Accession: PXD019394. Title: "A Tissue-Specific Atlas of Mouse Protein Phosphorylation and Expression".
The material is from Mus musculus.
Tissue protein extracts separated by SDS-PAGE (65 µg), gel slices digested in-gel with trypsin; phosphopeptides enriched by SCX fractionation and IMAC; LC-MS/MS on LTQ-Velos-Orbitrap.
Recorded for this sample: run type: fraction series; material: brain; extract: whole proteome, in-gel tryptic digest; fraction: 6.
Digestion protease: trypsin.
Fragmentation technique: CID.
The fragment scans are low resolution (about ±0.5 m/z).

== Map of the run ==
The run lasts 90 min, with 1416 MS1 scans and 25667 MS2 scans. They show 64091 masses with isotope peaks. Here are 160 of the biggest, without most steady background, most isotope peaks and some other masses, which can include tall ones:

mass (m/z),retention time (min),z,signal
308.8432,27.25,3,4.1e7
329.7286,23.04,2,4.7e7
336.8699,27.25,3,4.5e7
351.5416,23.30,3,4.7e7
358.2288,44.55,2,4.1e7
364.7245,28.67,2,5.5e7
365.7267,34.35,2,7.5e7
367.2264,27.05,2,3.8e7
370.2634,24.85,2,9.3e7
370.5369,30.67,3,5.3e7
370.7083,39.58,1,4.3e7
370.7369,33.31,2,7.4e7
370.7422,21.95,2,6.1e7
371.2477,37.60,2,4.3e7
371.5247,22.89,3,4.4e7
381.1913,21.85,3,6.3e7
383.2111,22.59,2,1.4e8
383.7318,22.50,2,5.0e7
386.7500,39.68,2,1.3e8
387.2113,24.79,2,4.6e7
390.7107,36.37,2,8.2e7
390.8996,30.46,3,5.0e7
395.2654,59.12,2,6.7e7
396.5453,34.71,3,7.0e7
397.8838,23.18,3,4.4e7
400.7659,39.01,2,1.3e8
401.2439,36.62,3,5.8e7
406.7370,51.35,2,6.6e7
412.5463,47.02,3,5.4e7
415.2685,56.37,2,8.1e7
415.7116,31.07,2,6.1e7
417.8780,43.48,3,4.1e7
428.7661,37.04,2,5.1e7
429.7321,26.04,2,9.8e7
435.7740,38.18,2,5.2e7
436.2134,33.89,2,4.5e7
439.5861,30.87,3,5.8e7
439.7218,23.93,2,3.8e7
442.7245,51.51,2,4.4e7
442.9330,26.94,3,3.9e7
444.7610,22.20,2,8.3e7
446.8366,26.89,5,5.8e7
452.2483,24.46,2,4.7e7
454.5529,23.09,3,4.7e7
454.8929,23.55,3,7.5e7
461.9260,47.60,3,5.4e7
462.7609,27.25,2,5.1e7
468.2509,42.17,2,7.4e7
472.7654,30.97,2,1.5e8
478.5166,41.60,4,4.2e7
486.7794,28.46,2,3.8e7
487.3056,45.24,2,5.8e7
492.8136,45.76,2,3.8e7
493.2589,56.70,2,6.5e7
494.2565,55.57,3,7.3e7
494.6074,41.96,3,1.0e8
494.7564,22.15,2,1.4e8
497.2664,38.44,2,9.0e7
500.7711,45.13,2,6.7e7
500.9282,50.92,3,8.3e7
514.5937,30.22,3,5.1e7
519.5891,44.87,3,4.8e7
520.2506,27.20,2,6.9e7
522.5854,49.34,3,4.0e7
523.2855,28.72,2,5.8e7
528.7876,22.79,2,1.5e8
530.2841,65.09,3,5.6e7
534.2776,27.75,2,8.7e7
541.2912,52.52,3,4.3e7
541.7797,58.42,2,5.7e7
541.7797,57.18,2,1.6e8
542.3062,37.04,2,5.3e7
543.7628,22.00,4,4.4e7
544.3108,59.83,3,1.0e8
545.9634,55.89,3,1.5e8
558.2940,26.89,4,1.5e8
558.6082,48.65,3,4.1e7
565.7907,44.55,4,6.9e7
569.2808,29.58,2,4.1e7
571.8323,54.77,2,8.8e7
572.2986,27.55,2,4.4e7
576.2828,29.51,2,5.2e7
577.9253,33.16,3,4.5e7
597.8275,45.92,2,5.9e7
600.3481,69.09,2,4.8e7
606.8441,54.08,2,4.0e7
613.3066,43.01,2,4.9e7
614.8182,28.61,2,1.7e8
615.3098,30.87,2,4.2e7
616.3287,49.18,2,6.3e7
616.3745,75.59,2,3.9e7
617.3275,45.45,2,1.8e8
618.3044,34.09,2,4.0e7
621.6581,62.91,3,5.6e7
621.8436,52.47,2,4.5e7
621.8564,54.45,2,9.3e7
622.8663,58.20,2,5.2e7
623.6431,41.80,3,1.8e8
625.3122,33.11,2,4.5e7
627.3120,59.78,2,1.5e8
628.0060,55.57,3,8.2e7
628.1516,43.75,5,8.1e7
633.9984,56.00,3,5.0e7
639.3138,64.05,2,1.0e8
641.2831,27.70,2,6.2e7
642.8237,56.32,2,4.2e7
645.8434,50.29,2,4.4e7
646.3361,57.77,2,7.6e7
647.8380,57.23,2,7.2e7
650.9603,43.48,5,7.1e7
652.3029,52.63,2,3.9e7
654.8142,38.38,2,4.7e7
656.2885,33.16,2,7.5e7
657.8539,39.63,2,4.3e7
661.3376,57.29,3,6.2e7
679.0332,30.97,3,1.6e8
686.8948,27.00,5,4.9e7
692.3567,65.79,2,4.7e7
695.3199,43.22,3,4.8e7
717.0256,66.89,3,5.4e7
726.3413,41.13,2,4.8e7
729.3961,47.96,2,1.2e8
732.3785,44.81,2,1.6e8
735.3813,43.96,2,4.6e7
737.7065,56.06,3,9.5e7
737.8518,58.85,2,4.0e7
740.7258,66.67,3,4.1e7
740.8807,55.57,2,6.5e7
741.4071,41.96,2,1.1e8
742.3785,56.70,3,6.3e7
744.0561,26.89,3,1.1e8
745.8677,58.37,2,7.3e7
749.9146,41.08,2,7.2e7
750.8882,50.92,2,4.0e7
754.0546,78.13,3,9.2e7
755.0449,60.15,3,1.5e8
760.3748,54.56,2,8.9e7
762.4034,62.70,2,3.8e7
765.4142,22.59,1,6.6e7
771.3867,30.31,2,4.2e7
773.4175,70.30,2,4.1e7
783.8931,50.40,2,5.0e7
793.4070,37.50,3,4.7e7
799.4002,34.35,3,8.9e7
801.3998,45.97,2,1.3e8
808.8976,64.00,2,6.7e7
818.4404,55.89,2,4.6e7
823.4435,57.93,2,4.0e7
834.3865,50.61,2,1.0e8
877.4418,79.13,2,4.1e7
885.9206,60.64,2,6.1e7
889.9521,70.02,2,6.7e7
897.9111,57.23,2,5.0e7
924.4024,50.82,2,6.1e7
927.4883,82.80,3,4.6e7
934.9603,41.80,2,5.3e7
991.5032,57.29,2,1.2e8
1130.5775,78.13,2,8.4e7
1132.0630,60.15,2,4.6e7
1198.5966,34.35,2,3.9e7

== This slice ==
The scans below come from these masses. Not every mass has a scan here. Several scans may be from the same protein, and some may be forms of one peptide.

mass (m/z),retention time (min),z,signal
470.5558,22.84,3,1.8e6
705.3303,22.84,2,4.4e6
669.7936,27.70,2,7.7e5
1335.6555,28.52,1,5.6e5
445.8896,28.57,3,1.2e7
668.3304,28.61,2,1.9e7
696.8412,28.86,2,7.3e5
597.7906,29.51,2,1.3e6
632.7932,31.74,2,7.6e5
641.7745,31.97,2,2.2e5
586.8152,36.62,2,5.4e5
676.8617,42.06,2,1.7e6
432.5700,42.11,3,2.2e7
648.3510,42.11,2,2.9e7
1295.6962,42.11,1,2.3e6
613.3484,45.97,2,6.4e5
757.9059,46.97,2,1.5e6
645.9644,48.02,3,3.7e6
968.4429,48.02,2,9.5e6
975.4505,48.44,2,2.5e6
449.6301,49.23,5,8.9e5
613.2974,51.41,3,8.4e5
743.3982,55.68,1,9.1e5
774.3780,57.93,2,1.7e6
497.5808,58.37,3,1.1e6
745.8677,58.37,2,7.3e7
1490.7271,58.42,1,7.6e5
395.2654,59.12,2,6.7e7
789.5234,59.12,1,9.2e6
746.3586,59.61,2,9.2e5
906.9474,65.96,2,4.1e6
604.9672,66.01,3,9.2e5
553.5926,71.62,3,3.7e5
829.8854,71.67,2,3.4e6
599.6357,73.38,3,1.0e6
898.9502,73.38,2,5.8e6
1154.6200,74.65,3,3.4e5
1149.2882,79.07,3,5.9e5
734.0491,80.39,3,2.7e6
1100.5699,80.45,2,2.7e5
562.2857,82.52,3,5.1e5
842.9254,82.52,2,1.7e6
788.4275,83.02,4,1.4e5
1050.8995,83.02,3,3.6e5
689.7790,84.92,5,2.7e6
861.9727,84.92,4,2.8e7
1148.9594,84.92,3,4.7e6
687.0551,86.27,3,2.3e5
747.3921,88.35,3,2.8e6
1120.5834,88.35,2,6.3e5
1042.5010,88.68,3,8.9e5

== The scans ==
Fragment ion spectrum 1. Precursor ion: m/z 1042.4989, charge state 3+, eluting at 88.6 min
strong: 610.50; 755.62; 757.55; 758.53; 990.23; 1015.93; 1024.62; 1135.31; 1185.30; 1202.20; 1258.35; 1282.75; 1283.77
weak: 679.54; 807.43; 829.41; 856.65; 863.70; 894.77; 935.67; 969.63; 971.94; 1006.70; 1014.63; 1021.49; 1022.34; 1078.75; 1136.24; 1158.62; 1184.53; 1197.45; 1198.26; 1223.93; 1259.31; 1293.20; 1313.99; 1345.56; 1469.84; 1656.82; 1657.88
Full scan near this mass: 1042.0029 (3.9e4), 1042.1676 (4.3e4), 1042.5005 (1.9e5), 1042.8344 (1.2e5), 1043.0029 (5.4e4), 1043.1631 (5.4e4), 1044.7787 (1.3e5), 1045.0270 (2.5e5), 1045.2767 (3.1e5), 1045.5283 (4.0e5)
Fragment assignments: {"610.50": "y5", "757.55": "y6", "856.65": "y7", "969.63": "y8", "1282.75": "y11", "679.54": "b6", "807.43": "b7", "935.67": "b8", "829.41": "b14^2", "1135.31": "b20^2", "1185.30": "b21^2", "1345.56": "y23-H2O^2", "1293.20": "b23-H2O^2", "758.53": "y6+i", "1283.77": "y11+i"}
Peptide: M[+15.9949]AAEFIQQFN[+0.9840]NQAFSVGQQLVFSFNDK
Posterior probability: 40%
Lower-ranked matches: M[+15.9949]AAEFIQQFNNQAFSVGQQLVFSFNDK picked at isotope +1 - 20%; M[+15.9949]AAEFIQQFNN[+0.9840]QAFSVGQQLVFSFNDK - 10%; M[+15.9949]AAEFIQQFNNQ[+0.9840]AFSVGQQLVFSFNDK - 5%; none of these - 25%
Protein: Vesicle-fusing ATPase (Nsf, P46460), if the peptide is right

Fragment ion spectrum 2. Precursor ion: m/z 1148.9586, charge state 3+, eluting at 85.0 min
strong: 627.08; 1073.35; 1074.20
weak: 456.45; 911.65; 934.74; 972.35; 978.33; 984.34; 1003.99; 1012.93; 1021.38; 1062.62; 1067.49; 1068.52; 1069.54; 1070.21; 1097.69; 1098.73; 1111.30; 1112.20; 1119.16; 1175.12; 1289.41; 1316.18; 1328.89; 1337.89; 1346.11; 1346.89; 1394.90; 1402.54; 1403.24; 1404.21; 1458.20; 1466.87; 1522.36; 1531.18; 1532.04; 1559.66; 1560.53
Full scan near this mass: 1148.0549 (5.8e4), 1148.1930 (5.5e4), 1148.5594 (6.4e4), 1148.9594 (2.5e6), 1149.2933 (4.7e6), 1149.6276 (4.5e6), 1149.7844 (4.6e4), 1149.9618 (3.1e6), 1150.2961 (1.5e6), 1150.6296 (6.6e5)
Fragment assignments: {"911.65": "y8", "456.45": "y8^2", "627.08": "y11^2", "984.34": "y17^2", "1012.93": "y18^2", "1175.12": "y21^2", "1346.11": "y24^2", "1402.54": "y25^2", "978.33": "y26^3", "1531.18": "y27^2", "1021.38": "y27^3", "1073.35": "y29^3", "1111.30": "y30^3", "1068.52": "a10"}
Peptide: IDGVEQLNNILVIGMTNRPDLIDEALLRPGR
Posterior probability: 90%
Lower-ranked matches: none in contention
Protein: Vesicle-fusing ATPase (Nsf, P46460)

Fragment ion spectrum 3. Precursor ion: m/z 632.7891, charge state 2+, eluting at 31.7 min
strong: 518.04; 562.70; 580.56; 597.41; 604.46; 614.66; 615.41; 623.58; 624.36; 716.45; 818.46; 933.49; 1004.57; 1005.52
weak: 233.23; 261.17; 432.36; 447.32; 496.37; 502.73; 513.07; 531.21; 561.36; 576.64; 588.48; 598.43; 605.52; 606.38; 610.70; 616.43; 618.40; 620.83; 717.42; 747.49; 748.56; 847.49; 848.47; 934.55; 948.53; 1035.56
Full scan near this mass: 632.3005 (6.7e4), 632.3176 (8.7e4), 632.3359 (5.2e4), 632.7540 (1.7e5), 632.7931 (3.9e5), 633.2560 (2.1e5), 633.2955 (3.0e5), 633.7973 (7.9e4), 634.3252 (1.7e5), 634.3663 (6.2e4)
Fragment assignments: {"432.36": "y3", "618.40": "y4", "747.49": "y5", "818.46": "y6", "933.49": "y7", "1004.57": "y8", "502.73": "y8^2", "576.64": "y9^2", "261.17": "b2", "447.32": "b4", "233.23": "a2", "623.58": "precursor-H2O^2", "748.56": "y5+i", "934.55": "y7+i", "1005.52": "y8+i"}
Peptide: LFADAEE[+57.0215]EQR
Posterior probability: 45%
Lower-ranked matches: LFADAE[+57.0215]EEQR - 20%; LFADAEEE[+57.0215]QR - 5%; none of these - 30%
The site of the modification is ambiguous.
Protein: Vesicle-fusing ATPase (Nsf, P46460), if the peptide is right

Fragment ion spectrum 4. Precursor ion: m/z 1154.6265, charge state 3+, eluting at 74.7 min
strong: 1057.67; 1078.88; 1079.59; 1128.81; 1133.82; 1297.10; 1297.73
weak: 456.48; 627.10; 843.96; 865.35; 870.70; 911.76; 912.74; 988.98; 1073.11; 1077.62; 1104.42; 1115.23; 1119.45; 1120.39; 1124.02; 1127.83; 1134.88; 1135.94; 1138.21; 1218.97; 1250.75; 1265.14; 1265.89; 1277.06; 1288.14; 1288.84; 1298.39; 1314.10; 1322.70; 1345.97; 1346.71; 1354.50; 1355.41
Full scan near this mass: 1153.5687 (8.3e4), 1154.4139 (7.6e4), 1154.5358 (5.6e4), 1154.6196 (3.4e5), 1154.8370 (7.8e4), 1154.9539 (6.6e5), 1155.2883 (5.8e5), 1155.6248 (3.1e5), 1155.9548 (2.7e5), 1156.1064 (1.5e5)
Fragment assignments: {"911.76": "y8", "456.48": "y8^2", "627.10": "y11^2", "1077.62": "y19^2", "1297.10": "y23^2", "865.35": "y23^3", "1354.50": "y24^2", "1078.88": "y29^3", "1218.97": "b22^2", "1288.14": "y23-H2O^2", "1079.59": "b10-NH3", "912.74": "y8+i"}
Peptide: IDGVEQLNNILVIGM[+15.9949]TN[+0.9840]RPDLIDEALLRPGR
Posterior probability: 30%
Lower-ranked matches: IDGVEQLNNILVIGM[+15.9949]TNRPDLIDEALLRPGR picked at isotope +1 - 10%; none of these - 60%
A deamidated peptide is hard to tell from a heavier isotope of the unmodified one.
Protein: Vesicle-fusing ATPase (Nsf, P46460), if the peptide is right

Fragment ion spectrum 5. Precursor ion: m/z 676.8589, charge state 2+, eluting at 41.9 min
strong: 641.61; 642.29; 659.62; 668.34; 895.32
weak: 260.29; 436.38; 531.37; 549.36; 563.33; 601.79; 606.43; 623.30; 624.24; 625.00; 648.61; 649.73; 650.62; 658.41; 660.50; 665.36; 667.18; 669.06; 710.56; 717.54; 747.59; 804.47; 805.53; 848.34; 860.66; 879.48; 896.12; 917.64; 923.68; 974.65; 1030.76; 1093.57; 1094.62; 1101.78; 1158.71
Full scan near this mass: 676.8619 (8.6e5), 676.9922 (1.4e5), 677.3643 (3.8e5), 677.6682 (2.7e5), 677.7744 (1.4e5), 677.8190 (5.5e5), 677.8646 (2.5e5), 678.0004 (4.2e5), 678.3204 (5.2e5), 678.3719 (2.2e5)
Fragment assignments: {"260.29": "y2", "717.54": "y6", "804.47": "y7", "917.64": "y8", "1030.76": "y9", "1158.71": "y10", "648.61": "y11^2", "436.38": "b4", "549.36": "b5", "879.48": "b8", "1093.57": "b10", "531.37": "b5-H2O", "805.53": "y7+i", "1094.62": "b10+i"}
Peptide: GHQLLSAD[+57.0215]VDIK
Posterior probability: 45%
Lower-ranked matches: GHQLLSADVD[+57.0215]IK - 25%; none of these - 30%
The site of the modification is ambiguous.
Protein: Vesicle-fusing ATPase (Nsf, P46460), if the peptide is right

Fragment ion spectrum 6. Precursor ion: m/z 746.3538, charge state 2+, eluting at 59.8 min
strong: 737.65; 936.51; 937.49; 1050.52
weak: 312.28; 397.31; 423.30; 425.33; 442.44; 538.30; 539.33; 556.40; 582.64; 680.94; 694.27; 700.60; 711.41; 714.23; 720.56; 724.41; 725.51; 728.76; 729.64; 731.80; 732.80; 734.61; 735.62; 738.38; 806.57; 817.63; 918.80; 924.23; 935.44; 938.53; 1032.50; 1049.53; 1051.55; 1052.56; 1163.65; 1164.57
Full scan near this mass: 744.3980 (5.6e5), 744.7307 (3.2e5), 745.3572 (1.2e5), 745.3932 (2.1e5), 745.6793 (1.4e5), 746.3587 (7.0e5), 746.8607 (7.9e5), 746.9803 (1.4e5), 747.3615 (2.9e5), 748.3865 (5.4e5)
Fragment assignments: {"423.30": "y3", "538.30": "y4", "724.41": "y5", "936.51": "y7", "1050.52": "y8", "1163.65": "y9", "442.44": "b4", "556.40": "b5", "1032.50": "y8-H2O", "312.28": "b3-NH3", "425.33": "b4-NH3", "737.65": "precursor-H2O^2", "725.51": "y5+i", "937.49": "y7+i", "1164.57": "y9+i"}
Peptide: QSIINPDWN[+0.9840]FEK
Posterior probability: 95%
Lower-ranked matches: none in contention
Protein: Vesicle-fusing ATPase (Nsf, P46460)

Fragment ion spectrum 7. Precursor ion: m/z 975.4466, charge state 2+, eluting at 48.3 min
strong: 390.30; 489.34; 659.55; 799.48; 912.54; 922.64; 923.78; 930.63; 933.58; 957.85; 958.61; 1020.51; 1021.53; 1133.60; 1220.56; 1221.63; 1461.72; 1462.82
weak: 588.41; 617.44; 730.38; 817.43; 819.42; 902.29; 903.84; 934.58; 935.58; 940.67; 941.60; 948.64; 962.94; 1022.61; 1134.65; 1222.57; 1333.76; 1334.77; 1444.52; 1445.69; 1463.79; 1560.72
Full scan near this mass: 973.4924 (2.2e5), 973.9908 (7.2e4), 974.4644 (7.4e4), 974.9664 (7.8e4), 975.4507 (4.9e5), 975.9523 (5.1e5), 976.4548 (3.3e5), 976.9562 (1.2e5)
Fragment assignments: {"390.30": "y3", "489.34": "y4", "588.41": "y5", "659.55": "y6", "819.42": "y7", "933.58": "y8", "1020.51": "y9", "1133.60": "y10", "1220.56": "y11", "1333.76": "y12", "1462.82": "y13", "617.44": "b5", "730.38": "b6", "817.43": "b7", "930.63": "b8", "1461.72": "b13", "1560.72": "b14", "799.48": "b7-H2O", "912.54": "b8-H2O", "934.58": "y8+i", "1021.53": "y9+i", "1134.65": "y10+i", "1221.63": "y11+i", "1334.77": "y12+i", "1463.79": "y13+i"}
Peptide: C[+71.0371]PTDELSLSNC[+57.0215]AVVNEK
Posterior probability: 50%
Lower-ranked matches: none of these - 50%
Protein: Vesicle-fusing ATPase (Nsf, P46460), if the peptide is right

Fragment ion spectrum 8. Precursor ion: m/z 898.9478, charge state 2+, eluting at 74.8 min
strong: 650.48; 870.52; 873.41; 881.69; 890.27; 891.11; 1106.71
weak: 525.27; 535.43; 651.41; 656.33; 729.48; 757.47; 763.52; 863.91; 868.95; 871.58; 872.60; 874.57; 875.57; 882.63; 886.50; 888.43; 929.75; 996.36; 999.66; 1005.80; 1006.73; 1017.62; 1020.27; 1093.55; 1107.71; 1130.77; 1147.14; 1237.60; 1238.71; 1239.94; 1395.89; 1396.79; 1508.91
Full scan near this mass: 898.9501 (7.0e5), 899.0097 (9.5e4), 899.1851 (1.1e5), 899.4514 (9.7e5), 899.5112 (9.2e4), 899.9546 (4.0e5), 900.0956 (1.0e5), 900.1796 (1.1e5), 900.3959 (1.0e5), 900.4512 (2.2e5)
Fragment assignments: {"535.43": "y4", "650.48": "y5", "763.52": "y6", "1005.80": "y8", "1106.71": "y9", "1237.60": "y10", "1395.89": "y12", "1508.91": "y13", "888.43": "b8-NH3", "1017.62": "b9-NH3", "1130.77": "b10-NH3", "890.27": "precursor-H2O^2", "651.41": "y5+i", "1006.73": "y8+i", "1107.71": "y9+i", "1238.71": "y10+i", "1396.79": "y12+i"}
Peptide: QC[+57.0215]IGTMTIEIDFLQK
Posterior probability: 99%
Lower-ranked matches: none in contention
Protein: Vesicle-fusing ATPase (Nsf, P46460)

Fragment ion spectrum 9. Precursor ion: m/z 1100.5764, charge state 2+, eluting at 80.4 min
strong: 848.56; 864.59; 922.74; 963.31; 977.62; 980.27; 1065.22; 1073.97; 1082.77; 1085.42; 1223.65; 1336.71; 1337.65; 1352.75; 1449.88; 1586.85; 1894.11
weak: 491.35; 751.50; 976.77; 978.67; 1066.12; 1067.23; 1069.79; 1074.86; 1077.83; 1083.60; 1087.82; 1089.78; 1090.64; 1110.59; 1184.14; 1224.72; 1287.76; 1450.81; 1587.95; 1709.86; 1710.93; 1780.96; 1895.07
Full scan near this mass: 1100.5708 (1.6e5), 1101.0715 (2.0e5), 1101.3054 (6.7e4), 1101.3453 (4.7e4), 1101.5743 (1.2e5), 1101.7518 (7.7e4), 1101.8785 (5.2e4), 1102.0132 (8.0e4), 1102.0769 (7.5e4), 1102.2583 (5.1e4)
Fragment assignments: {"491.35": "y4", "848.56": "y7", "963.31": "y8", "1110.59": "y9", "1223.65": "y10", "1336.71": "y11", "1449.88": "y12", "1586.85": "y13", "922.74": "y16^2", "980.27": "y17^2", "751.50": "b8", "864.59": "b9", "977.62": "b10", "1090.64": "b11", "1352.75": "b13", "1709.86": "b16", "1780.96": "b17", "1894.11": "b18", "978.67": "b10+i", "1224.72": "y10+i", "1337.65": "y11+i", "1450.81": "y12+i", "1587.95": "y13+i", "1710.93": "b16+i", "1895.07": "b18+i"}
Peptide: LGAN[+0.9840]SGLHIIIFDEIDAIC[+57.0215]K
Posterior probability: 95%
Lower-ranked matches: none in contention
Protein: Vesicle-fusing ATPase (Nsf, P46460)

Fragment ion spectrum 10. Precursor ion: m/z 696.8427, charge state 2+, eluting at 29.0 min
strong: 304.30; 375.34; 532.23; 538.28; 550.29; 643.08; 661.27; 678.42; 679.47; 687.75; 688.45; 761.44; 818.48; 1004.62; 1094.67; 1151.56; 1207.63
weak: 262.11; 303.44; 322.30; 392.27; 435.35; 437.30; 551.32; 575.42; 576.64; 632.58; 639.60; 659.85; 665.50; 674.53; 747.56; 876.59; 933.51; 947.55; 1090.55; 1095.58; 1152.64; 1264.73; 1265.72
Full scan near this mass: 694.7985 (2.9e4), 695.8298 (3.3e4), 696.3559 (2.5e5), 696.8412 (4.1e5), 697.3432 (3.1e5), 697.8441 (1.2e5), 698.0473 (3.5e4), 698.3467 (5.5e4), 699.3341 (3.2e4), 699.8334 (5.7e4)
Fragment assignments: {"303.44": "y2", "747.56": "y5", "818.48": "y6", "933.51": "y7", "1004.62": "y8", "1151.56": "y9", "1264.73": "y10", "575.42": "b5", "1090.55": "b9", "687.75": "precursor-H2O^2", "1152.64": "y9+i", "1265.72": "y10+i"}
Peptide: KLFADAE[+57.0215]EEQR
Posterior probability: 25%
Lower-ranked matches: KLFADAEE[+57.0215]EQR - 25%; KLFADAEEE[+57.0215]QR - 25%; none of these - 25%
The site of the modification is ambiguous.
Protein: Vesicle-fusing ATPase (Nsf, P46460), if the peptide is right

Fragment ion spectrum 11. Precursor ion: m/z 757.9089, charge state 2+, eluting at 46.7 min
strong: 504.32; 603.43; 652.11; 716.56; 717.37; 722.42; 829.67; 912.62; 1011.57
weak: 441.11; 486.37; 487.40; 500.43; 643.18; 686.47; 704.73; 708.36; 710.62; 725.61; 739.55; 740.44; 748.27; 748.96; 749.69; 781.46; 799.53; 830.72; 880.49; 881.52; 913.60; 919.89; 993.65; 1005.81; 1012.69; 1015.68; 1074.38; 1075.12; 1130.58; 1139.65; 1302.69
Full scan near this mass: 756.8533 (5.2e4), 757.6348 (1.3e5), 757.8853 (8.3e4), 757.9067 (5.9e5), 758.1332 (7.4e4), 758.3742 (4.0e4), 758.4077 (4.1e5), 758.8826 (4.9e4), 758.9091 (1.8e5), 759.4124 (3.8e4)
Fragment assignments: {"504.32": "y4", "603.43": "y5", "716.56": "y6", "829.67": "y7", "1015.68": "y9", "1130.58": "y10", "1302.69": "y11", "652.11": "y11^2", "708.36": "y12^2", "500.43": "b4", "686.47": "b6", "799.53": "b7", "912.62": "b8", "1011.57": "b9", "1139.65": "b10", "486.37": "y4-H2O", "487.40": "y4-NH3", "781.46": "b7-H2O", "993.65": "b9-H2O", "748.96": "precursor-H2O^2", "717.37": "y6+i", "830.72": "y7+i", "913.60": "b8+i", "1012.69": "b9+i"}
Peptide: VLD[+57.0215]DGELLVQQTK
Posterior probability: 80%
Lower-ranked matches: VLDD[+57.0215]GELLVQQTK - 5%; none of these - 15%
The site of the modification is ambiguous.
Protein: Vesicle-fusing ATPase (Nsf, P46460)

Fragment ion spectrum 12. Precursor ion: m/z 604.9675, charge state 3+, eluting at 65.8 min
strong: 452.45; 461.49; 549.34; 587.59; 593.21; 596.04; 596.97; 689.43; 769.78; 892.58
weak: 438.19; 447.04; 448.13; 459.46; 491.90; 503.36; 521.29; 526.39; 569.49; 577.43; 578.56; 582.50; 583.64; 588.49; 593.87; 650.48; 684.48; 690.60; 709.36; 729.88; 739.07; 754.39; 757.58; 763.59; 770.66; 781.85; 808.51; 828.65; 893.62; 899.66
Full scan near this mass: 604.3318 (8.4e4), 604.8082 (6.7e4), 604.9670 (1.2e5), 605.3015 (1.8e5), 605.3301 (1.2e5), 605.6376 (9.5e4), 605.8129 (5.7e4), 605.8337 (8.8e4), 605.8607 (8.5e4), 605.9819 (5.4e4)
Fragment assignments: {"650.48": "y5", "763.59": "y6", "892.58": "y7", "447.04": "y7^2", "503.36": "y8^2", "459.46": "b4", "808.51": "b7", "461.49": "b8^2", "582.50": "b10^2", "689.43": "b6-H2O", "690.60": "b6-H2O+i", "893.62": "y7+i"}
Peptide: QC[+57.0215]IGTM[+15.9949]TIEIDFLQK
Posterior probability: 90%
Lower-ranked matches: none in contention
Protein: Vesicle-fusing ATPase (Nsf, P46460)

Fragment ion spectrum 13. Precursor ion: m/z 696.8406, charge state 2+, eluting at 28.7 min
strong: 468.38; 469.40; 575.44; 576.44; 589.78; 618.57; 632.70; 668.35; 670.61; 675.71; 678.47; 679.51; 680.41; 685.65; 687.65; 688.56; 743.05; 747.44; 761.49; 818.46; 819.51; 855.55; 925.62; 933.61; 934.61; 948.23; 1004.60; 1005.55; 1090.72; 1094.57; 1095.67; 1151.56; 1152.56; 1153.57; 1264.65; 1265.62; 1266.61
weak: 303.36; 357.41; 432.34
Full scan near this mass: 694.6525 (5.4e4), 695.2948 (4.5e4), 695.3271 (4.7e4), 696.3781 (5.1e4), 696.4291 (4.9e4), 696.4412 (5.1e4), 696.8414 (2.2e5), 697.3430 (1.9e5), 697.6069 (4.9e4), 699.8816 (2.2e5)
Fragment assignments: {"303.36": "y2", "432.34": "y3", "747.44": "y5", "818.46": "y6", "933.61": "y7", "1004.60": "y8", "1151.56": "y9", "1264.65": "y10", "632.70": "y10^2", "575.44": "b5", "1090.72": "b9", "687.65": "precursor-H2O^2", "934.61": "y7+i", "1005.55": "y8+i"}
Peptide: KLFADAEE[+57.0215]EQR
Posterior probability: 60%
Lower-ranked matches: KLFADAE[+57.0215]EEQR - 10%; KLFADAEEE[+57.0215]QR - 5%; none of these - 25%
The site of the modification is ambiguous.
Protein: Vesicle-fusing ATPase (Nsf, P46460), if the peptide is right

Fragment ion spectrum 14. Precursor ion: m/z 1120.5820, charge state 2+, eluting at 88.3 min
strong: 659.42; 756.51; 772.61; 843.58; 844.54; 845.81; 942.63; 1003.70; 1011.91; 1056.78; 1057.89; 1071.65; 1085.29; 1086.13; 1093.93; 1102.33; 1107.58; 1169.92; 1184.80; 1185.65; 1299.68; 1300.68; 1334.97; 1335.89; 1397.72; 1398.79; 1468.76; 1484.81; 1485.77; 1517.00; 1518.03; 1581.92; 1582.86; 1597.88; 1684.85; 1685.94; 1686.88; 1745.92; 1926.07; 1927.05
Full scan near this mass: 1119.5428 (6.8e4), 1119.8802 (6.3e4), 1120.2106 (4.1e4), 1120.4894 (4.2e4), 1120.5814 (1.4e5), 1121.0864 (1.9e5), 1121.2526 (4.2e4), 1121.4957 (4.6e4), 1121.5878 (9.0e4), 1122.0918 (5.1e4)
Fragment assignments: {"659.42": "y5", "772.61": "y6", "843.58": "y7", "942.63": "y8", "1071.65": "y9", "1184.80": "y10", "1299.68": "y11", "1484.81": "y13", "1597.88": "y14", "1684.85": "y15", "1926.07": "y18", "756.51": "b7", "1169.92": "b11", "1397.72": "b13", "1468.76": "b14", "1581.92": "b15", "1056.78": "y19^2 or b10", "844.54": "y7+i", "1185.65": "y10+i", "1300.68": "y11+i", "1398.79": "b13+i", "1485.77": "y13+i", "1582.86": "b15+i", "1685.94": "y15+i", "1927.05": "y18+i"}
Peptide: KWAGLSIGQDIEVALYSFDK
Posterior probability: 99%
Lower-ranked matches: none in contention
Protein: Vesicle-fusing ATPase (Nsf, P46460)

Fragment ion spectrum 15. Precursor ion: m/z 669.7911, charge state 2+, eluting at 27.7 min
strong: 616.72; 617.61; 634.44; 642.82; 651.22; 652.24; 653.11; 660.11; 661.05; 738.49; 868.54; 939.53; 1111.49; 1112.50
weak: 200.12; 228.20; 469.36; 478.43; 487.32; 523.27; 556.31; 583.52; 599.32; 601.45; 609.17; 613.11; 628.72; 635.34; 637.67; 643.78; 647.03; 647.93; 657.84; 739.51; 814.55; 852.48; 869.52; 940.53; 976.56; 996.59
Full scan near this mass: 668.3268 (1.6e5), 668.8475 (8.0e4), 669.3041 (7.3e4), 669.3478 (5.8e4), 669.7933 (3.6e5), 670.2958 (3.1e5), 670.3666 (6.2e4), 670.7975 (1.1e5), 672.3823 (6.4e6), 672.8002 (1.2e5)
Fragment assignments: {"478.43": "y4", "738.49": "y6", "852.48": "y7", "939.53": "y8", "1111.49": "y9", "556.31": "y9^2", "613.11": "y10^2", "228.20": "b2", "487.32": "b4", "601.45": "b5", "976.56": "b8", "469.36": "b4-H2O", "200.12": "a2", "739.51": "y6+i", "940.53": "y8+i", "1112.50": "y9+i"}
Peptide: NID[+57.0215]SNPYDTDK
Posterior probability: 75%
Lower-ranked matches: none of these - 25%
Protein: Vesicle-fusing ATPase (Nsf, P46460), if the peptide is right

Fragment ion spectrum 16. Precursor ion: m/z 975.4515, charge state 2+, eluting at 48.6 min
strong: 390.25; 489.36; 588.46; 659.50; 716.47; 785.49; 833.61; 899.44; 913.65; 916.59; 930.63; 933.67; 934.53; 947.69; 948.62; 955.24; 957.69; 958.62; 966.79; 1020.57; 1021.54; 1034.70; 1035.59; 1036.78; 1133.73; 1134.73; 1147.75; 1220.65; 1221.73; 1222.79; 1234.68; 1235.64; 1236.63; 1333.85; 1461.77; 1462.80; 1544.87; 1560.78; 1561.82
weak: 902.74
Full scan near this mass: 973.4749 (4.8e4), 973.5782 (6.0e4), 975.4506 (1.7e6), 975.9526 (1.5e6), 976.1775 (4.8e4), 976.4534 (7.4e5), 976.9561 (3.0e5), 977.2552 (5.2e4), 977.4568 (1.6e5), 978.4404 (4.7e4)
Fragment assignments: {"390.25": "y3", "489.36": "y4", "588.46": "y5", "659.50": "y6", "833.61": "y7", "947.69": "y8", "1034.70": "y9", "1147.75": "y10", "1234.68": "y11", "716.47": "b6", "916.59": "b8", "1461.77": "b13", "1560.78": "b14", "930.63": "y8-NH3", "785.49": "b7-H2O", "966.79": "precursor-H2O^2", "1035.59": "y9+i", "1235.64": "y11+i", "1462.80": "b13+i", "1561.82": "b14+i"}
Peptide: C[+57.0215]PTDELSLSNC[+71.0371]AVVNEK
Posterior probability: 75%
Lower-ranked matches: none of these - 25%
Protein: Vesicle-fusing ATPase (Nsf, P46460), if the peptide is right

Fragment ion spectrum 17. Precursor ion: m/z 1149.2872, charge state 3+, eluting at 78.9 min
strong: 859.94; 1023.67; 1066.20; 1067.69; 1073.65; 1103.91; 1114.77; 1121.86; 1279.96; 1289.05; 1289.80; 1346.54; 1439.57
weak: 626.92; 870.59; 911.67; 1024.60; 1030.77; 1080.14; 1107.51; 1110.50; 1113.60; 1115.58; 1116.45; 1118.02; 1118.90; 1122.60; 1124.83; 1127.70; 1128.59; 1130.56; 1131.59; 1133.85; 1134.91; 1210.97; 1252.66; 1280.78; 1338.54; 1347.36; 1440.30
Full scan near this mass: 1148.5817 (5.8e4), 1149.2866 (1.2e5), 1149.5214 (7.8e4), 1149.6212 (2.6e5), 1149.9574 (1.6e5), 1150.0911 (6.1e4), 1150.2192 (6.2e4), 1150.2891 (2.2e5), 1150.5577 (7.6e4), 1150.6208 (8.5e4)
Fragment assignments: {"911.67": "y8", "1252.66": "y11", "1118.90": "y20^2", "1289.05": "y23^2", "859.94": "y23^3", "1346.54": "y24^2", "1073.65": "y29^3", "870.59": "b8", "1210.97": "b22^2", "1121.86": "y10-H2O", "1279.96": "y23-H2O^2"}
Peptide: IDGVEQLN[+0.9840]NILVIGMTNRPDLIDEALLRPGR
Posterior probability: 30%
Lower-ranked matches: IDGVEQLNN[+0.9840]ILVIGMTNRPDLIDEALLRPGR - 10%; IDGVEQLNNILVIGMTN[+0.9840]RPDLIDEALLRPGR - 10%; none of these - 50%
The site of the modification is ambiguous.
Protein: Vesicle-fusing ATPase (Nsf, P46460), if the peptide is right

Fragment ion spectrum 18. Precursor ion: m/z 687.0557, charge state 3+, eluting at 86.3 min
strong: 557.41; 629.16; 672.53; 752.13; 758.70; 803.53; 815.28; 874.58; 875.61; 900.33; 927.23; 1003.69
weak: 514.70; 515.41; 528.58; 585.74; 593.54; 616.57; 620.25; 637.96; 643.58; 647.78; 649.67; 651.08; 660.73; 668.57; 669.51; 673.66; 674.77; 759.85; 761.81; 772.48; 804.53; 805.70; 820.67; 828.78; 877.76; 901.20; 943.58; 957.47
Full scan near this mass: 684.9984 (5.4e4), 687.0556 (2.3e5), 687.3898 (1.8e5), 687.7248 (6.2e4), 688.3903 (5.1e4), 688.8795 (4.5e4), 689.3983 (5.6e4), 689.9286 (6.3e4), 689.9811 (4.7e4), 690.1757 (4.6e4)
Fragment assignments: none made
Peptide: no reliable match

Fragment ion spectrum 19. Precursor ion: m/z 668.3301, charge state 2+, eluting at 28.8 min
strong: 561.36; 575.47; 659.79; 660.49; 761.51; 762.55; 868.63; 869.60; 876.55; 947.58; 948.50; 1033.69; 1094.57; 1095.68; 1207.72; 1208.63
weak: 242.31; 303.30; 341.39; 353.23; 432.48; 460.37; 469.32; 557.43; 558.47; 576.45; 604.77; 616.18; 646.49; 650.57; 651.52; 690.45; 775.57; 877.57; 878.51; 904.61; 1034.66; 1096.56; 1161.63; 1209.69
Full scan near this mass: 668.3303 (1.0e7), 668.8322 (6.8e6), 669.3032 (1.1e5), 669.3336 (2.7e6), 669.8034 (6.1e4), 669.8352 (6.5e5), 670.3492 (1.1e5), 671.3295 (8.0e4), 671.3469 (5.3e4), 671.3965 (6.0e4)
Fragment assignments: {"303.30": "y2", "561.36": "y4", "690.45": "y5", "761.51": "y6", "876.55": "y7", "947.58": "y8", "1094.57": "y9", "1207.72": "y10", "604.77": "y10^2", "242.31": "b2", "460.37": "b4", "575.47": "b5", "646.49": "b6", "775.57": "b7", "904.61": "b8", "1033.69": "b9", "1161.63": "b10", "557.43": "b5-H2O", "558.47": "b5-NH3", "432.48": "a4 or y3", "659.79": "precursor-H2O^2", "576.45": "b5+i", "762.55": "y6+i", "877.57": "y7+i", "948.50": "y8+i", "1034.66": "b9+i", "1095.68": "y9+i"}
Peptide: KLFADAEEEQR
Posterior probability: 99%
Lower-ranked matches: none in contention
Protein: Vesicle-fusing ATPase (Nsf, P46460)

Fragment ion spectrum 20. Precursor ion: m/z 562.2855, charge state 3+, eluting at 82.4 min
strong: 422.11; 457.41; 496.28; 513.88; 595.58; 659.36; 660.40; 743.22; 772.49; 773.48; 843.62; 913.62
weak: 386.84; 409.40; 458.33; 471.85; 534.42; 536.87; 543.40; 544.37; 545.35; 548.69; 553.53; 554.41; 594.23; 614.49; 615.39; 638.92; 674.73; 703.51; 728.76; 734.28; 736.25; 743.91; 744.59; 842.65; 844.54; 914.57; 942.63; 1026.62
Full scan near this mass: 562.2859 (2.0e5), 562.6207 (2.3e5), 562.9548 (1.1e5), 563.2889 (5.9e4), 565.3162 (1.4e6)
Relative to scan 14, this peptide measures about 555.31 Da lighter. Shared peaks include that scan's y5, y6, y7 and y8. Shifted by that mass: that scan's b11 to 614.49 (b6 here), b13 to 842.65 (b8 here), b14 to 913.62 (b9 here), b15 to 1026.62 (b10 here).
Fragment assignments: {"409.40": "y3", "496.28": "y4", "659.36": "y5", "772.49": "y6", "386.84": "y6^2", "843.62": "y7", "942.63": "y8", "471.85": "y8^2", "743.22": "y13^2", "614.49": "b6", "842.65": "b8", "913.62": "b9", "457.41": "b9^2", "1026.62": "b10", "513.88": "b10^2", "595.58": "b11^2", "638.92": "b12^2", "703.51": "b13-H2O^2", "422.11": "b8^2 or y7^2", "660.40": "y5+i", "773.48": "y6+i", "844.54": "y7+i", "914.57": "b9+i"}
Peptide: SIGQDIEVALYSFDK
Posterior probability: 99%
Lower-ranked matches: none in contention
Protein: Vesicle-fusing ATPase (Nsf, P46460)

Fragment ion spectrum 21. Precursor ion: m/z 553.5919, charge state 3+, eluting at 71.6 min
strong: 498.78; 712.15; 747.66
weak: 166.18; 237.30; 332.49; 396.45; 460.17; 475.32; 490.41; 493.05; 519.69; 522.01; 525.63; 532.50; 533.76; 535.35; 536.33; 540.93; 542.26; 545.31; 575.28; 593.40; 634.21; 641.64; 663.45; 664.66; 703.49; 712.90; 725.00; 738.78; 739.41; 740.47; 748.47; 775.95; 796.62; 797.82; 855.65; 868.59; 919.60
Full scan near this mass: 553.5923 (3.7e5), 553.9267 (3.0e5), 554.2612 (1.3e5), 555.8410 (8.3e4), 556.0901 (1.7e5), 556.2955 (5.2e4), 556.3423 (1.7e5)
Fragment assignments: {"166.18": "y1", "237.30": "y2", "593.40": "y5", "740.47": "y6", "868.59": "y7", "663.45": "b6", "396.45": "b7^2", "919.60": "b8", "533.76": "b9^2", "712.15": "b12^2", "747.66": "b13^2", "738.78": "b13-H2O^2"}
Peptide: MAAEFIQQFNNQAF
Posterior probability: 90%
Lower-ranked matches: none in contention
Protein: Vesicle-fusing ATPase (Nsf, P46460)

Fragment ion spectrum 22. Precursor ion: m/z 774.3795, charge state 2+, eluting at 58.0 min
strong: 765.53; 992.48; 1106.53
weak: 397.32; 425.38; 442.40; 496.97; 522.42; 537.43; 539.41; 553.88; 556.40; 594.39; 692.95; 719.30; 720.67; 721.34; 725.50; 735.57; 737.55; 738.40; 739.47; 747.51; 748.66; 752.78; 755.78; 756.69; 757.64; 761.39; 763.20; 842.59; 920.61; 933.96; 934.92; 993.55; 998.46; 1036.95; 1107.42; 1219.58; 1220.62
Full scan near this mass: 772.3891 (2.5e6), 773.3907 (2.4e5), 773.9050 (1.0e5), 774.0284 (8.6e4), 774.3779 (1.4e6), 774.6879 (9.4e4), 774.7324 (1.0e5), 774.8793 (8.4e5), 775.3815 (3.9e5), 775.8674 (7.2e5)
Fragment assignments: {"537.43": "y4", "992.48": "y7", "1106.53": "y8", "553.88": "y8^2", "1219.58": "y9", "442.40": "b4", "556.40": "b5", "425.38": "b4-NH3", "539.41": "b5-NH3", "765.53": "precursor-H2O^2", "1107.42": "y8+i", "1220.62": "y9+i"}
Peptide: QSIINPD[+57.0215]WNFEK
Posterior probability: 30%
Lower-ranked matches: QSIINPDWNFE[+57.0215]K - 5%; none of these - 65%
The site of the modification is ambiguous.
Protein: Vesicle-fusing ATPase (Nsf, P46460), if the peptide is right

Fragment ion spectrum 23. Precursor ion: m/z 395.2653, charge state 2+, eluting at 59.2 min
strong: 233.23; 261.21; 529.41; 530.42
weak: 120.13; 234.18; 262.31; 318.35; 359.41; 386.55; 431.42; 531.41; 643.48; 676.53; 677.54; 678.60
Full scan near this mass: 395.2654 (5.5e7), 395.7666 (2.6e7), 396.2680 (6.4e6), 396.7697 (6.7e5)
Fragment assignments: {"359.41": "y3", "529.41": "y5", "676.53": "y6", "261.21": "b2", "318.35": "b3", "431.42": "b4", "643.48": "b6", "233.23": "a2", "386.55": "precursor-H2O^2", "120.13": "Imm-F", "530.42": "y5+i", "677.54": "y6+i"}
Peptide: LFGLLVK
Posterior probability: 99%
Lower-ranked matches: none in contention
Protein: Vesicle-fusing ATPase (Nsf, P46460) (or a close relative)

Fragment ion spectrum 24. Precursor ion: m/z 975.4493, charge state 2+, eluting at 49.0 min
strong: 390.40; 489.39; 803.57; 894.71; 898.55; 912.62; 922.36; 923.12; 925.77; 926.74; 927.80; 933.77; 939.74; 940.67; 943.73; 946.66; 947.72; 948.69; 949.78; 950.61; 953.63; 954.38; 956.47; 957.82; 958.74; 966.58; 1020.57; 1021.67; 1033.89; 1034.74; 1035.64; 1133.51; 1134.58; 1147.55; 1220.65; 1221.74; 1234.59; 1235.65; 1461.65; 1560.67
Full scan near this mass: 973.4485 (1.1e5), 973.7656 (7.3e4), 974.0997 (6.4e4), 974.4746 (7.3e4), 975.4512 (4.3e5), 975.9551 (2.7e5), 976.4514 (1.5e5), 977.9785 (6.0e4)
Fragment assignments: {"390.40": "y3", "489.39": "y4", "1020.57": "y9", "1133.51": "y10", "1220.65": "y11", "1461.65": "b13", "966.58": "precursor-H2O^2", "1021.67": "y9+i", "1221.74": "y11+i"}
Peptide: C[+71.0371]PTDELSLSNC[+57.0215]AVVNEK
Posterior probability: 35%
Lower-ranked matches: none of these - 65%
Protein: Vesicle-fusing ATPase (Nsf, P46460), if the peptide is right

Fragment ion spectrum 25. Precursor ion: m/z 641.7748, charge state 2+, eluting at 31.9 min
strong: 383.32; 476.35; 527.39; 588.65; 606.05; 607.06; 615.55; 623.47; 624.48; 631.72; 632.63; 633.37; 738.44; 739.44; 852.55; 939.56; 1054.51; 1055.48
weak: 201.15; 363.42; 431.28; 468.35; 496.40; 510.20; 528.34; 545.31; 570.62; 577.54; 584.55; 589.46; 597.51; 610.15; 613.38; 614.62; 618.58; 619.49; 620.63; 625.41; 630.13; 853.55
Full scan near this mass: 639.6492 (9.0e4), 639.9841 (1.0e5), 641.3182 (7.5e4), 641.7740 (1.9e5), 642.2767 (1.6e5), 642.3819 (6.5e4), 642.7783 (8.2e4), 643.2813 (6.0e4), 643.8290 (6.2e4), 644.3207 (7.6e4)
Fragment assignments: {"363.42": "y3", "738.44": "y6", "852.55": "y7", "939.56": "y8", "1054.51": "y9", "584.55": "y10^2", "431.28": "b4", "545.31": "b5", "527.39": "b5-H2O", "201.15": "a2", "632.63": "precursor-H2O^2", "739.44": "y6+i", "853.55": "y7+i", "1055.48": "y9+i"}
Peptide: N[+0.9840]IDSNPYDTDK
Posterior probability: 95%
Lower-ranked matches: none in contention
Protein: Vesicle-fusing ATPase (Nsf, P46460)

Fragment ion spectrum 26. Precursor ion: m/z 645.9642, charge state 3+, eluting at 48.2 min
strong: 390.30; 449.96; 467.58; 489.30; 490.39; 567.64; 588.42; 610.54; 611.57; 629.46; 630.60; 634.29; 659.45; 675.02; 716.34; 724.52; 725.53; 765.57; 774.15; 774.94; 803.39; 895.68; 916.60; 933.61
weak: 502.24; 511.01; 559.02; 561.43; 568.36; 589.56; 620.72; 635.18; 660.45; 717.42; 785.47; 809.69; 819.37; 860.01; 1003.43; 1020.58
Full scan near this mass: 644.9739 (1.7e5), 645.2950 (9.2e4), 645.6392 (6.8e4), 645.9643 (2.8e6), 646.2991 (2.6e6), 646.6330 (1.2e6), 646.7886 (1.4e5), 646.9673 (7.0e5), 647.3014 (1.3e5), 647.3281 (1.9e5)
Fragment assignments: {"390.30": "y3", "489.30": "y4", "588.42": "y5", "659.45": "y6", "819.37": "y7", "933.61": "y8", "467.58": "y8^2", "1020.58": "y9", "511.01": "y9^2", "567.64": "y10^2", "716.34": "b6", "803.39": "b7", "916.60": "b8", "1003.43": "b9", "675.02": "b12^2", "724.52": "b13^2", "774.15": "b14^2", "895.68": "b16^2", "785.47": "b7-H2O", "449.96": "b8-H2O^2", "490.39": "y4+i", "660.45": "y6+i", "717.42": "b6+i"}
Peptide: C[+57.0215]PTDELSLSNC[+57.0215]AVVNEK
Posterior probability: 99%
Lower-ranked matches: none in contention
Protein: Vesicle-fusing ATPase (Nsf, P46460)

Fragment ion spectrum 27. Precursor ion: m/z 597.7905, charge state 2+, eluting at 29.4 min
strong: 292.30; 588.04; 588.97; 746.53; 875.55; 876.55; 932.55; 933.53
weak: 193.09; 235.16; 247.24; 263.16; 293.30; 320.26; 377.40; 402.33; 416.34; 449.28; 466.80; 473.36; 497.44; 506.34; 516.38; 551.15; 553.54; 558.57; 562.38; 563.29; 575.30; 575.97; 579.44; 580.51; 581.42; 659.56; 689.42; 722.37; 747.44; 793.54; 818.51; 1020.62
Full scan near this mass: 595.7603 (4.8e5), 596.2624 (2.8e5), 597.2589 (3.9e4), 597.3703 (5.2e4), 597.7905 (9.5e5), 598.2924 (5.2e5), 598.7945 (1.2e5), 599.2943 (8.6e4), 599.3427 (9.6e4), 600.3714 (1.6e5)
Fragment assignments: {"402.33": "y3", "473.36": "y4", "659.56": "y5", "746.53": "y6", "875.55": "y7", "932.55": "y8", "466.80": "y8^2", "516.38": "y9^2", "263.16": "b2", "320.26": "b3", "449.28": "b4", "722.37": "b6", "793.54": "b7", "1020.62": "b9", "235.16": "a2", "292.30": "a3", "747.44": "y6+i", "876.55": "y7+i", "933.53": "y8+i"}
Peptide: YVGESE[+57.0215]ANIR
Posterior probability: 35%
Lower-ranked matches: YVGE[+57.0215]SEANIR - 35%; none of these - 30%
The site of the modification is ambiguous.
Protein: Vesicle-fusing ATPase (Nsf, P46460), if the peptide is right

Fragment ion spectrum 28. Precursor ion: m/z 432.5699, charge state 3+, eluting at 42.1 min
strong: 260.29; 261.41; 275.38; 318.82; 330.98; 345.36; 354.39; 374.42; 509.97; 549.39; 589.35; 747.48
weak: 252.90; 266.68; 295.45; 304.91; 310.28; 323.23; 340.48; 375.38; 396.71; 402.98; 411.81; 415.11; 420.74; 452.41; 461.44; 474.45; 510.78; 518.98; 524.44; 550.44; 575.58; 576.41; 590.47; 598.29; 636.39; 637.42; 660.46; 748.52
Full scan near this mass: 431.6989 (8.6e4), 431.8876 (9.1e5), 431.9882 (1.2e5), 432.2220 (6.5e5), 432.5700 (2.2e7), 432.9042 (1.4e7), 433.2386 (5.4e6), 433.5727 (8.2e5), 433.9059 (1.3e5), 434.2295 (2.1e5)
Fragment assignments: {"260.29": "y2", "474.45": "y4", "589.35": "y5", "295.45": "y5^2", "660.46": "y6", "330.98": "y6^2", "747.48": "y7", "374.42": "y7^2", "323.23": "b3", "549.39": "b5", "275.38": "b5^2", "636.39": "b6", "318.82": "b6^2", "354.39": "b7^2", "411.81": "b8^2", "461.44": "b9^2", "518.98": "b10^2", "575.58": "b11^2", "345.36": "b7-H2O^2", "402.98": "b8-H2O^2", "452.41": "b9-H2O^2", "509.97": "b10-H2O^2", "550.44": "b5+i", "590.47": "y5+i", "748.52": "y7+i"}
Peptide: GHQLLSADVDIK
Posterior probability: 99%
Lower-ranked matches: none in contention
Protein: Vesicle-fusing ATPase (Nsf, P46460)

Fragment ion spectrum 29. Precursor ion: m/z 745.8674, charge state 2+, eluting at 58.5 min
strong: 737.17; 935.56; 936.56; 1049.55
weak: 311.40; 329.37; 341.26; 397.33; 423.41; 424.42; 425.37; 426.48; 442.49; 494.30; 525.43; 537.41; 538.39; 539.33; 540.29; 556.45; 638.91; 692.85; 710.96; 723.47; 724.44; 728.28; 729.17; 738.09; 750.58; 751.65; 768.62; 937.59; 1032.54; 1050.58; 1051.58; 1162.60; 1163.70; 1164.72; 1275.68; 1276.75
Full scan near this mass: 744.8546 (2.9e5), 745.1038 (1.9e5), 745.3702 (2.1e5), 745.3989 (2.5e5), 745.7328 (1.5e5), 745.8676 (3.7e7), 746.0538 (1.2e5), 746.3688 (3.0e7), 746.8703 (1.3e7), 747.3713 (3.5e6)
Compared with scan 6, the neutral mass is about 0.97 Da lighter. The peaks in common include that scan's b4, b5 and y3.
Fragment assignments: {"423.41": "y3", "537.41": "y4", "723.47": "y5", "935.56": "y7", "1049.55": "y8", "525.43": "y8^2", "1162.60": "y9", "329.37": "b3", "442.49": "b4", "556.45": "b5", "311.40": "b3-H2O", "424.42": "b4-H2O", "425.37": "b4-NH3", "538.39": "b5-H2O", "539.33": "b5-NH3", "737.17": "precursor-H2O^2", "426.48": "b4-NH3+i", "540.29": "b5-NH3+i", "1163.70": "y9+i"}
Peptide: QSIINPDWNFEK
Posterior probability: 99%
Lower-ranked matches: none in contention
Protein: Vesicle-fusing ATPase (Nsf, P46460)

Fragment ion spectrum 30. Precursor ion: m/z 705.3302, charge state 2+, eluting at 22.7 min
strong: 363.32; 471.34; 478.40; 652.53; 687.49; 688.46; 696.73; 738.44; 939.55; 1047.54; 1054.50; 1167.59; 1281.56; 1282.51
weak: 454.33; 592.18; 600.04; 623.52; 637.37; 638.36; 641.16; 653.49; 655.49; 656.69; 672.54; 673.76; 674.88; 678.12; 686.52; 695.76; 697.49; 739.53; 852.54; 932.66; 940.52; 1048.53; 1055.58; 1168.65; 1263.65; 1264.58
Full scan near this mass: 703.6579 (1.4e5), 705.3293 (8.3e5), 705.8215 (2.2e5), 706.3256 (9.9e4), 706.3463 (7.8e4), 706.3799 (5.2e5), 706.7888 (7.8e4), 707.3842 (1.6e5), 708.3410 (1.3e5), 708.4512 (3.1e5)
Relative to scan 25, this peptide measures about 127.11 Da heavier. Shared peaks include scan 25's y3, y6, y7, y8 and y9. Shifted by that mass: scan 25's b5 to 672.54 (b6 here).
Fragment assignments: {"363.32": "y3", "478.40": "y4", "738.44": "y6", "852.54": "y7", "939.55": "y8", "1054.50": "y9", "1167.59": "y10", "1281.56": "y11", "471.34": "b4", "672.54": "b6", "932.66": "b8", "1047.54": "b9", "1263.65": "b11", "454.33": "b4-NH3", "655.49": "b6-NH3", "696.73": "precursor-H2O^2", "739.53": "y6+i", "940.52": "y8+i", "1048.53": "b9+i", "1055.58": "y9+i", "1168.65": "y10+i", "1282.51": "y11+i"}
Peptide: KNIDSNPYDTDK
Posterior probability: 99%
Lower-ranked matches: none in contention
Protein: Vesicle-fusing ATPase (Nsf, P46460)

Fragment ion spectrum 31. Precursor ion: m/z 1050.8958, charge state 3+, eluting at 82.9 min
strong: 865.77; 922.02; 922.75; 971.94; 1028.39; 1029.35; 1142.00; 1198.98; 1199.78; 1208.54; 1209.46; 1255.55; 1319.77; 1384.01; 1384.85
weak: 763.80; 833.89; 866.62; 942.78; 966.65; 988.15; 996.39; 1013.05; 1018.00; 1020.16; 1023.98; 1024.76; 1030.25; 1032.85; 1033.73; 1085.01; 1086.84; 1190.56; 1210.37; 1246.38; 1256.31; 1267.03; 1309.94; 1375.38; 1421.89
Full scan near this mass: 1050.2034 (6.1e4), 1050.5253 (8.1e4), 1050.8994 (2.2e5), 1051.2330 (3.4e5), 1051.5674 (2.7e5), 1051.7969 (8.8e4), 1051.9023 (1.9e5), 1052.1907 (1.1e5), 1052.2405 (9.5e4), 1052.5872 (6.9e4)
Against scan 2, the neutral mass is about 294.19 Da lighter. Shifted by that mass, divided by the ion's charge: that scan's y18^2 to 865.77 (y15^2 here), y21^2 to 1028.39 (y18^2 here), y24^2 to 1198.98 (y21^2 here), y25^2 to 1255.55 (y22^2 here), y27^2 to 1384.01 (y24^2 here).
Fragment assignments: {"942.78": "y8", "865.77": "y15^2", "922.02": "y16^2", "971.94": "y17^2", "1028.39": "y18^2", "1085.01": "y19^2", "1142.00": "y20^2", "1198.98": "y21^2", "1255.55": "y22^2", "1384.01": "y24^2", "1421.89": "b13", "1209.46": "b11 or b22-H2O^2"}
Peptide: IDGVEQLNNILVIGM[+15.9949]TNRPDLIDEALLR
Posterior probability: 90%
Lower-ranked matches: none in contention
Protein: Vesicle-fusing ATPase (Nsf, P46460)

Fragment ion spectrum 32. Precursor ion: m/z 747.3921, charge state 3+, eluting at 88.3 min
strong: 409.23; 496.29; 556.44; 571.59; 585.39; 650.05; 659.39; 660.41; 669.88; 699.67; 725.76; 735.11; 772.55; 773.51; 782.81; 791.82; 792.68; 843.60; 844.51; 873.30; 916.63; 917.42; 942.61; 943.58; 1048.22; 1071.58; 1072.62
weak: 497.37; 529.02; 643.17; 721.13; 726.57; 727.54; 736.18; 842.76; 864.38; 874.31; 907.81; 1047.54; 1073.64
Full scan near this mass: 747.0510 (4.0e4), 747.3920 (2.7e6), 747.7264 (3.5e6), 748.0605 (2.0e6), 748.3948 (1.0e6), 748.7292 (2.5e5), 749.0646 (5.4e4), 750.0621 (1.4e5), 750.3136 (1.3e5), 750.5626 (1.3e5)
Same neutral mass as scan 14, in a different charge state and at about the same time. The peaks in common include scan 14's y5, y6, y7, y8 and y9.
Fragment assignments: {"409.23": "y3", "496.29": "y4", "659.39": "y5", "772.55": "y6", "843.60": "y7", "942.61": "y8", "1071.58": "y9", "556.44": "b5", "529.02": "b10^2", "585.39": "b11^2", "650.05": "b12^2", "699.67": "b13^2", "735.11": "b14^2", "791.82": "b15^2", "873.30": "b16^2", "916.63": "b17^2", "907.81": "b17-H2O^2", "1047.54": "b19^2 or y19-H2O^2", "497.37": "y4+i", "660.41": "y5+i", "773.51": "y6+i", "844.51": "y7+i", "943.58": "y8+i", "1072.62": "y9+i"}
Peptide: KWAGLSIGQDIEVALYSFDK
Posterior probability: 99%
Lower-ranked matches: none in contention
Protein: Vesicle-fusing ATPase (Nsf, P46460)

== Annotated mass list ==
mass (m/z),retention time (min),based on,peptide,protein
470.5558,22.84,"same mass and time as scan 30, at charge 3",KNIDSNPYDTDK,Nsf
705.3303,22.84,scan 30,KNIDSNPYDTDK,Nsf
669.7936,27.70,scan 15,NID[+57.0215]SNPYDTDK (uncertain),"Nsf, if the peptide is right"
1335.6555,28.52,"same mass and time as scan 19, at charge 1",KLFADAEEEQR,Nsf
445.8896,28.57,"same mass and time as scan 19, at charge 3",KLFADAEEEQR,Nsf
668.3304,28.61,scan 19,KLFADAEEEQR,Nsf
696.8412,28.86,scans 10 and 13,KLFADAEE[+57.0215]EQR (uncertain),"Nsf, if the peptide is right"
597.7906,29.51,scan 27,YVGESE[+57.0215]ANIR (only a guess),"Nsf, if the peptide is right"
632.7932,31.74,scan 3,LFADAEE[+57.0215]EQR (only a guess),"Nsf, if the peptide is right"
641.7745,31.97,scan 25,N[+0.9840]IDSNPYDTDK,Nsf
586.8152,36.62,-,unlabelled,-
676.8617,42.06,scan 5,GHQLLSAD[+57.0215]VDIK (only a guess),"Nsf, if the peptide is right"
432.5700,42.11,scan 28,GHQLLSADVDIK,Nsf
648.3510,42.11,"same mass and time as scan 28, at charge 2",GHQLLSADVDIK,Nsf
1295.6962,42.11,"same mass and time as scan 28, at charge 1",GHQLLSADVDIK,Nsf
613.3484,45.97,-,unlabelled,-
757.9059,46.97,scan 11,VLD[+57.0215]DGELLVQQTK (site uncertain),Nsf
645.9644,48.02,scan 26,C[+57.0215]PTDELSLSNC[+57.0215]AVVNEK,Nsf
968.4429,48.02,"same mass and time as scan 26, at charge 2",C[+57.0215]PTDELSLSNC[+57.0215]AVVNEK,Nsf
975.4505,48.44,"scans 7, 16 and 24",C[+57.0215]PTDELSLSNC[+71.0371]AVVNEK (uncertain),"Nsf, if the peptide is right"
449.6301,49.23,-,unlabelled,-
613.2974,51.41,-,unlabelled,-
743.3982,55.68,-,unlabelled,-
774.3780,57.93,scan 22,QSIINPD[+57.0215]WNFEK (only a guess),"Nsf, if the peptide is right"
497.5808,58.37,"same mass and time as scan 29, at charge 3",QSIINPDWNFEK,Nsf
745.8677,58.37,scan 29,QSIINPDWNFEK,Nsf
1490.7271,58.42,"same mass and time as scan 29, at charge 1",QSIINPDWNFEK,Nsf
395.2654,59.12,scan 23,LFGLLVK,Nsf (or a close relative)
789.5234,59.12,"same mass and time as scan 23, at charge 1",LFGLLVK,Nsf (or a close relative)
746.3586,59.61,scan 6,QSIINPDWN[+0.9840]FEK,Nsf
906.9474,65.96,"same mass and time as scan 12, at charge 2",QC[+57.0215]IGTM[+15.9949]TIEIDFLQK,Nsf
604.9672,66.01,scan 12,QC[+57.0215]IGTM[+15.9949]TIEIDFLQK,Nsf
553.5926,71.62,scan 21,MAAEFIQQFNNQAF,Nsf
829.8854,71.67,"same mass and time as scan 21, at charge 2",MAAEFIQQFNNQAF,Nsf
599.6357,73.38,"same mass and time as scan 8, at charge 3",QC[+57.0215]IGTMTIEIDFLQK,Nsf
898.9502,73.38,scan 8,QC[+57.0215]IGTMTIEIDFLQK,Nsf
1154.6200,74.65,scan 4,IDGVEQLNNILVIGM[+15.9949]TN[+0.9840]RPDLIDEALLRPGR (only a guess),"Nsf, if the peptide is right"
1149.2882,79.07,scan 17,IDGVEQLN[+0.9840]NILVIGMTNRPDLIDEALLRPGR (only a guess),"Nsf, if the peptide is right"
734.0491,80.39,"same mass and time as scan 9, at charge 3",LGAN[+0.9840]SGLHIIIFDEIDAIC[+57.0215]K,Nsf
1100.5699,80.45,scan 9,LGAN[+0.9840]SGLHIIIFDEIDAIC[+57.0215]K,Nsf
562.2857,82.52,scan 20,SIGQDIEVALYSFDK,Nsf
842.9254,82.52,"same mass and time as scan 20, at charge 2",SIGQDIEVALYSFDK,Nsf
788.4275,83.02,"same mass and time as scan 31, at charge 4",IDGVEQLNNILVIGM[+15.9949]TNRPDLIDEALLR,Nsf
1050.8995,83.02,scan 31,IDGVEQLNNILVIGM[+15.9949]TNRPDLIDEALLR,Nsf
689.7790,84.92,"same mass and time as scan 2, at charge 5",IDGVEQLNNILVIGMTNRPDLIDEALLRPGR,Nsf
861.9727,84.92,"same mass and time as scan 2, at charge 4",IDGVEQLNNILVIGMTNRPDLIDEALLRPGR,Nsf
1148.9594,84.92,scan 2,IDGVEQLNNILVIGMTNRPDLIDEALLRPGR,Nsf
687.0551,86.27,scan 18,unlabelled,-
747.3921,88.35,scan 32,KWAGLSIGQDIEVALYSFDK,Nsf
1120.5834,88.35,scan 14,KWAGLSIGQDIEVALYSFDK,Nsf
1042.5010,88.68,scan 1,M[+15.9949]AAEFIQQFN[+0.9840]NQAFSVGQQLVFSFNDK (only a guess),"Nsf, if the peptide is right"

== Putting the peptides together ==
- Scans 2, 6, 8, 9, 11, 12, 14, 19, 20, 21, 23, 25, 26, 28, 29, 30, 31 and 32: 15 peptides of Vesicle-fusing ATPase (Nsf, P46460). These scans cover residues 11-27, 68-87, 90-130, 144-150, 206-217, 304-314, 316-335, 358-388, 416-427 and 517-529 of its 744 residues. 1 of the peptides could also come from a close relative. Scans 1, 3, 4, 5, 7, 10, 13, 15, 16, 17, 22, 24 and 27 may belong here too.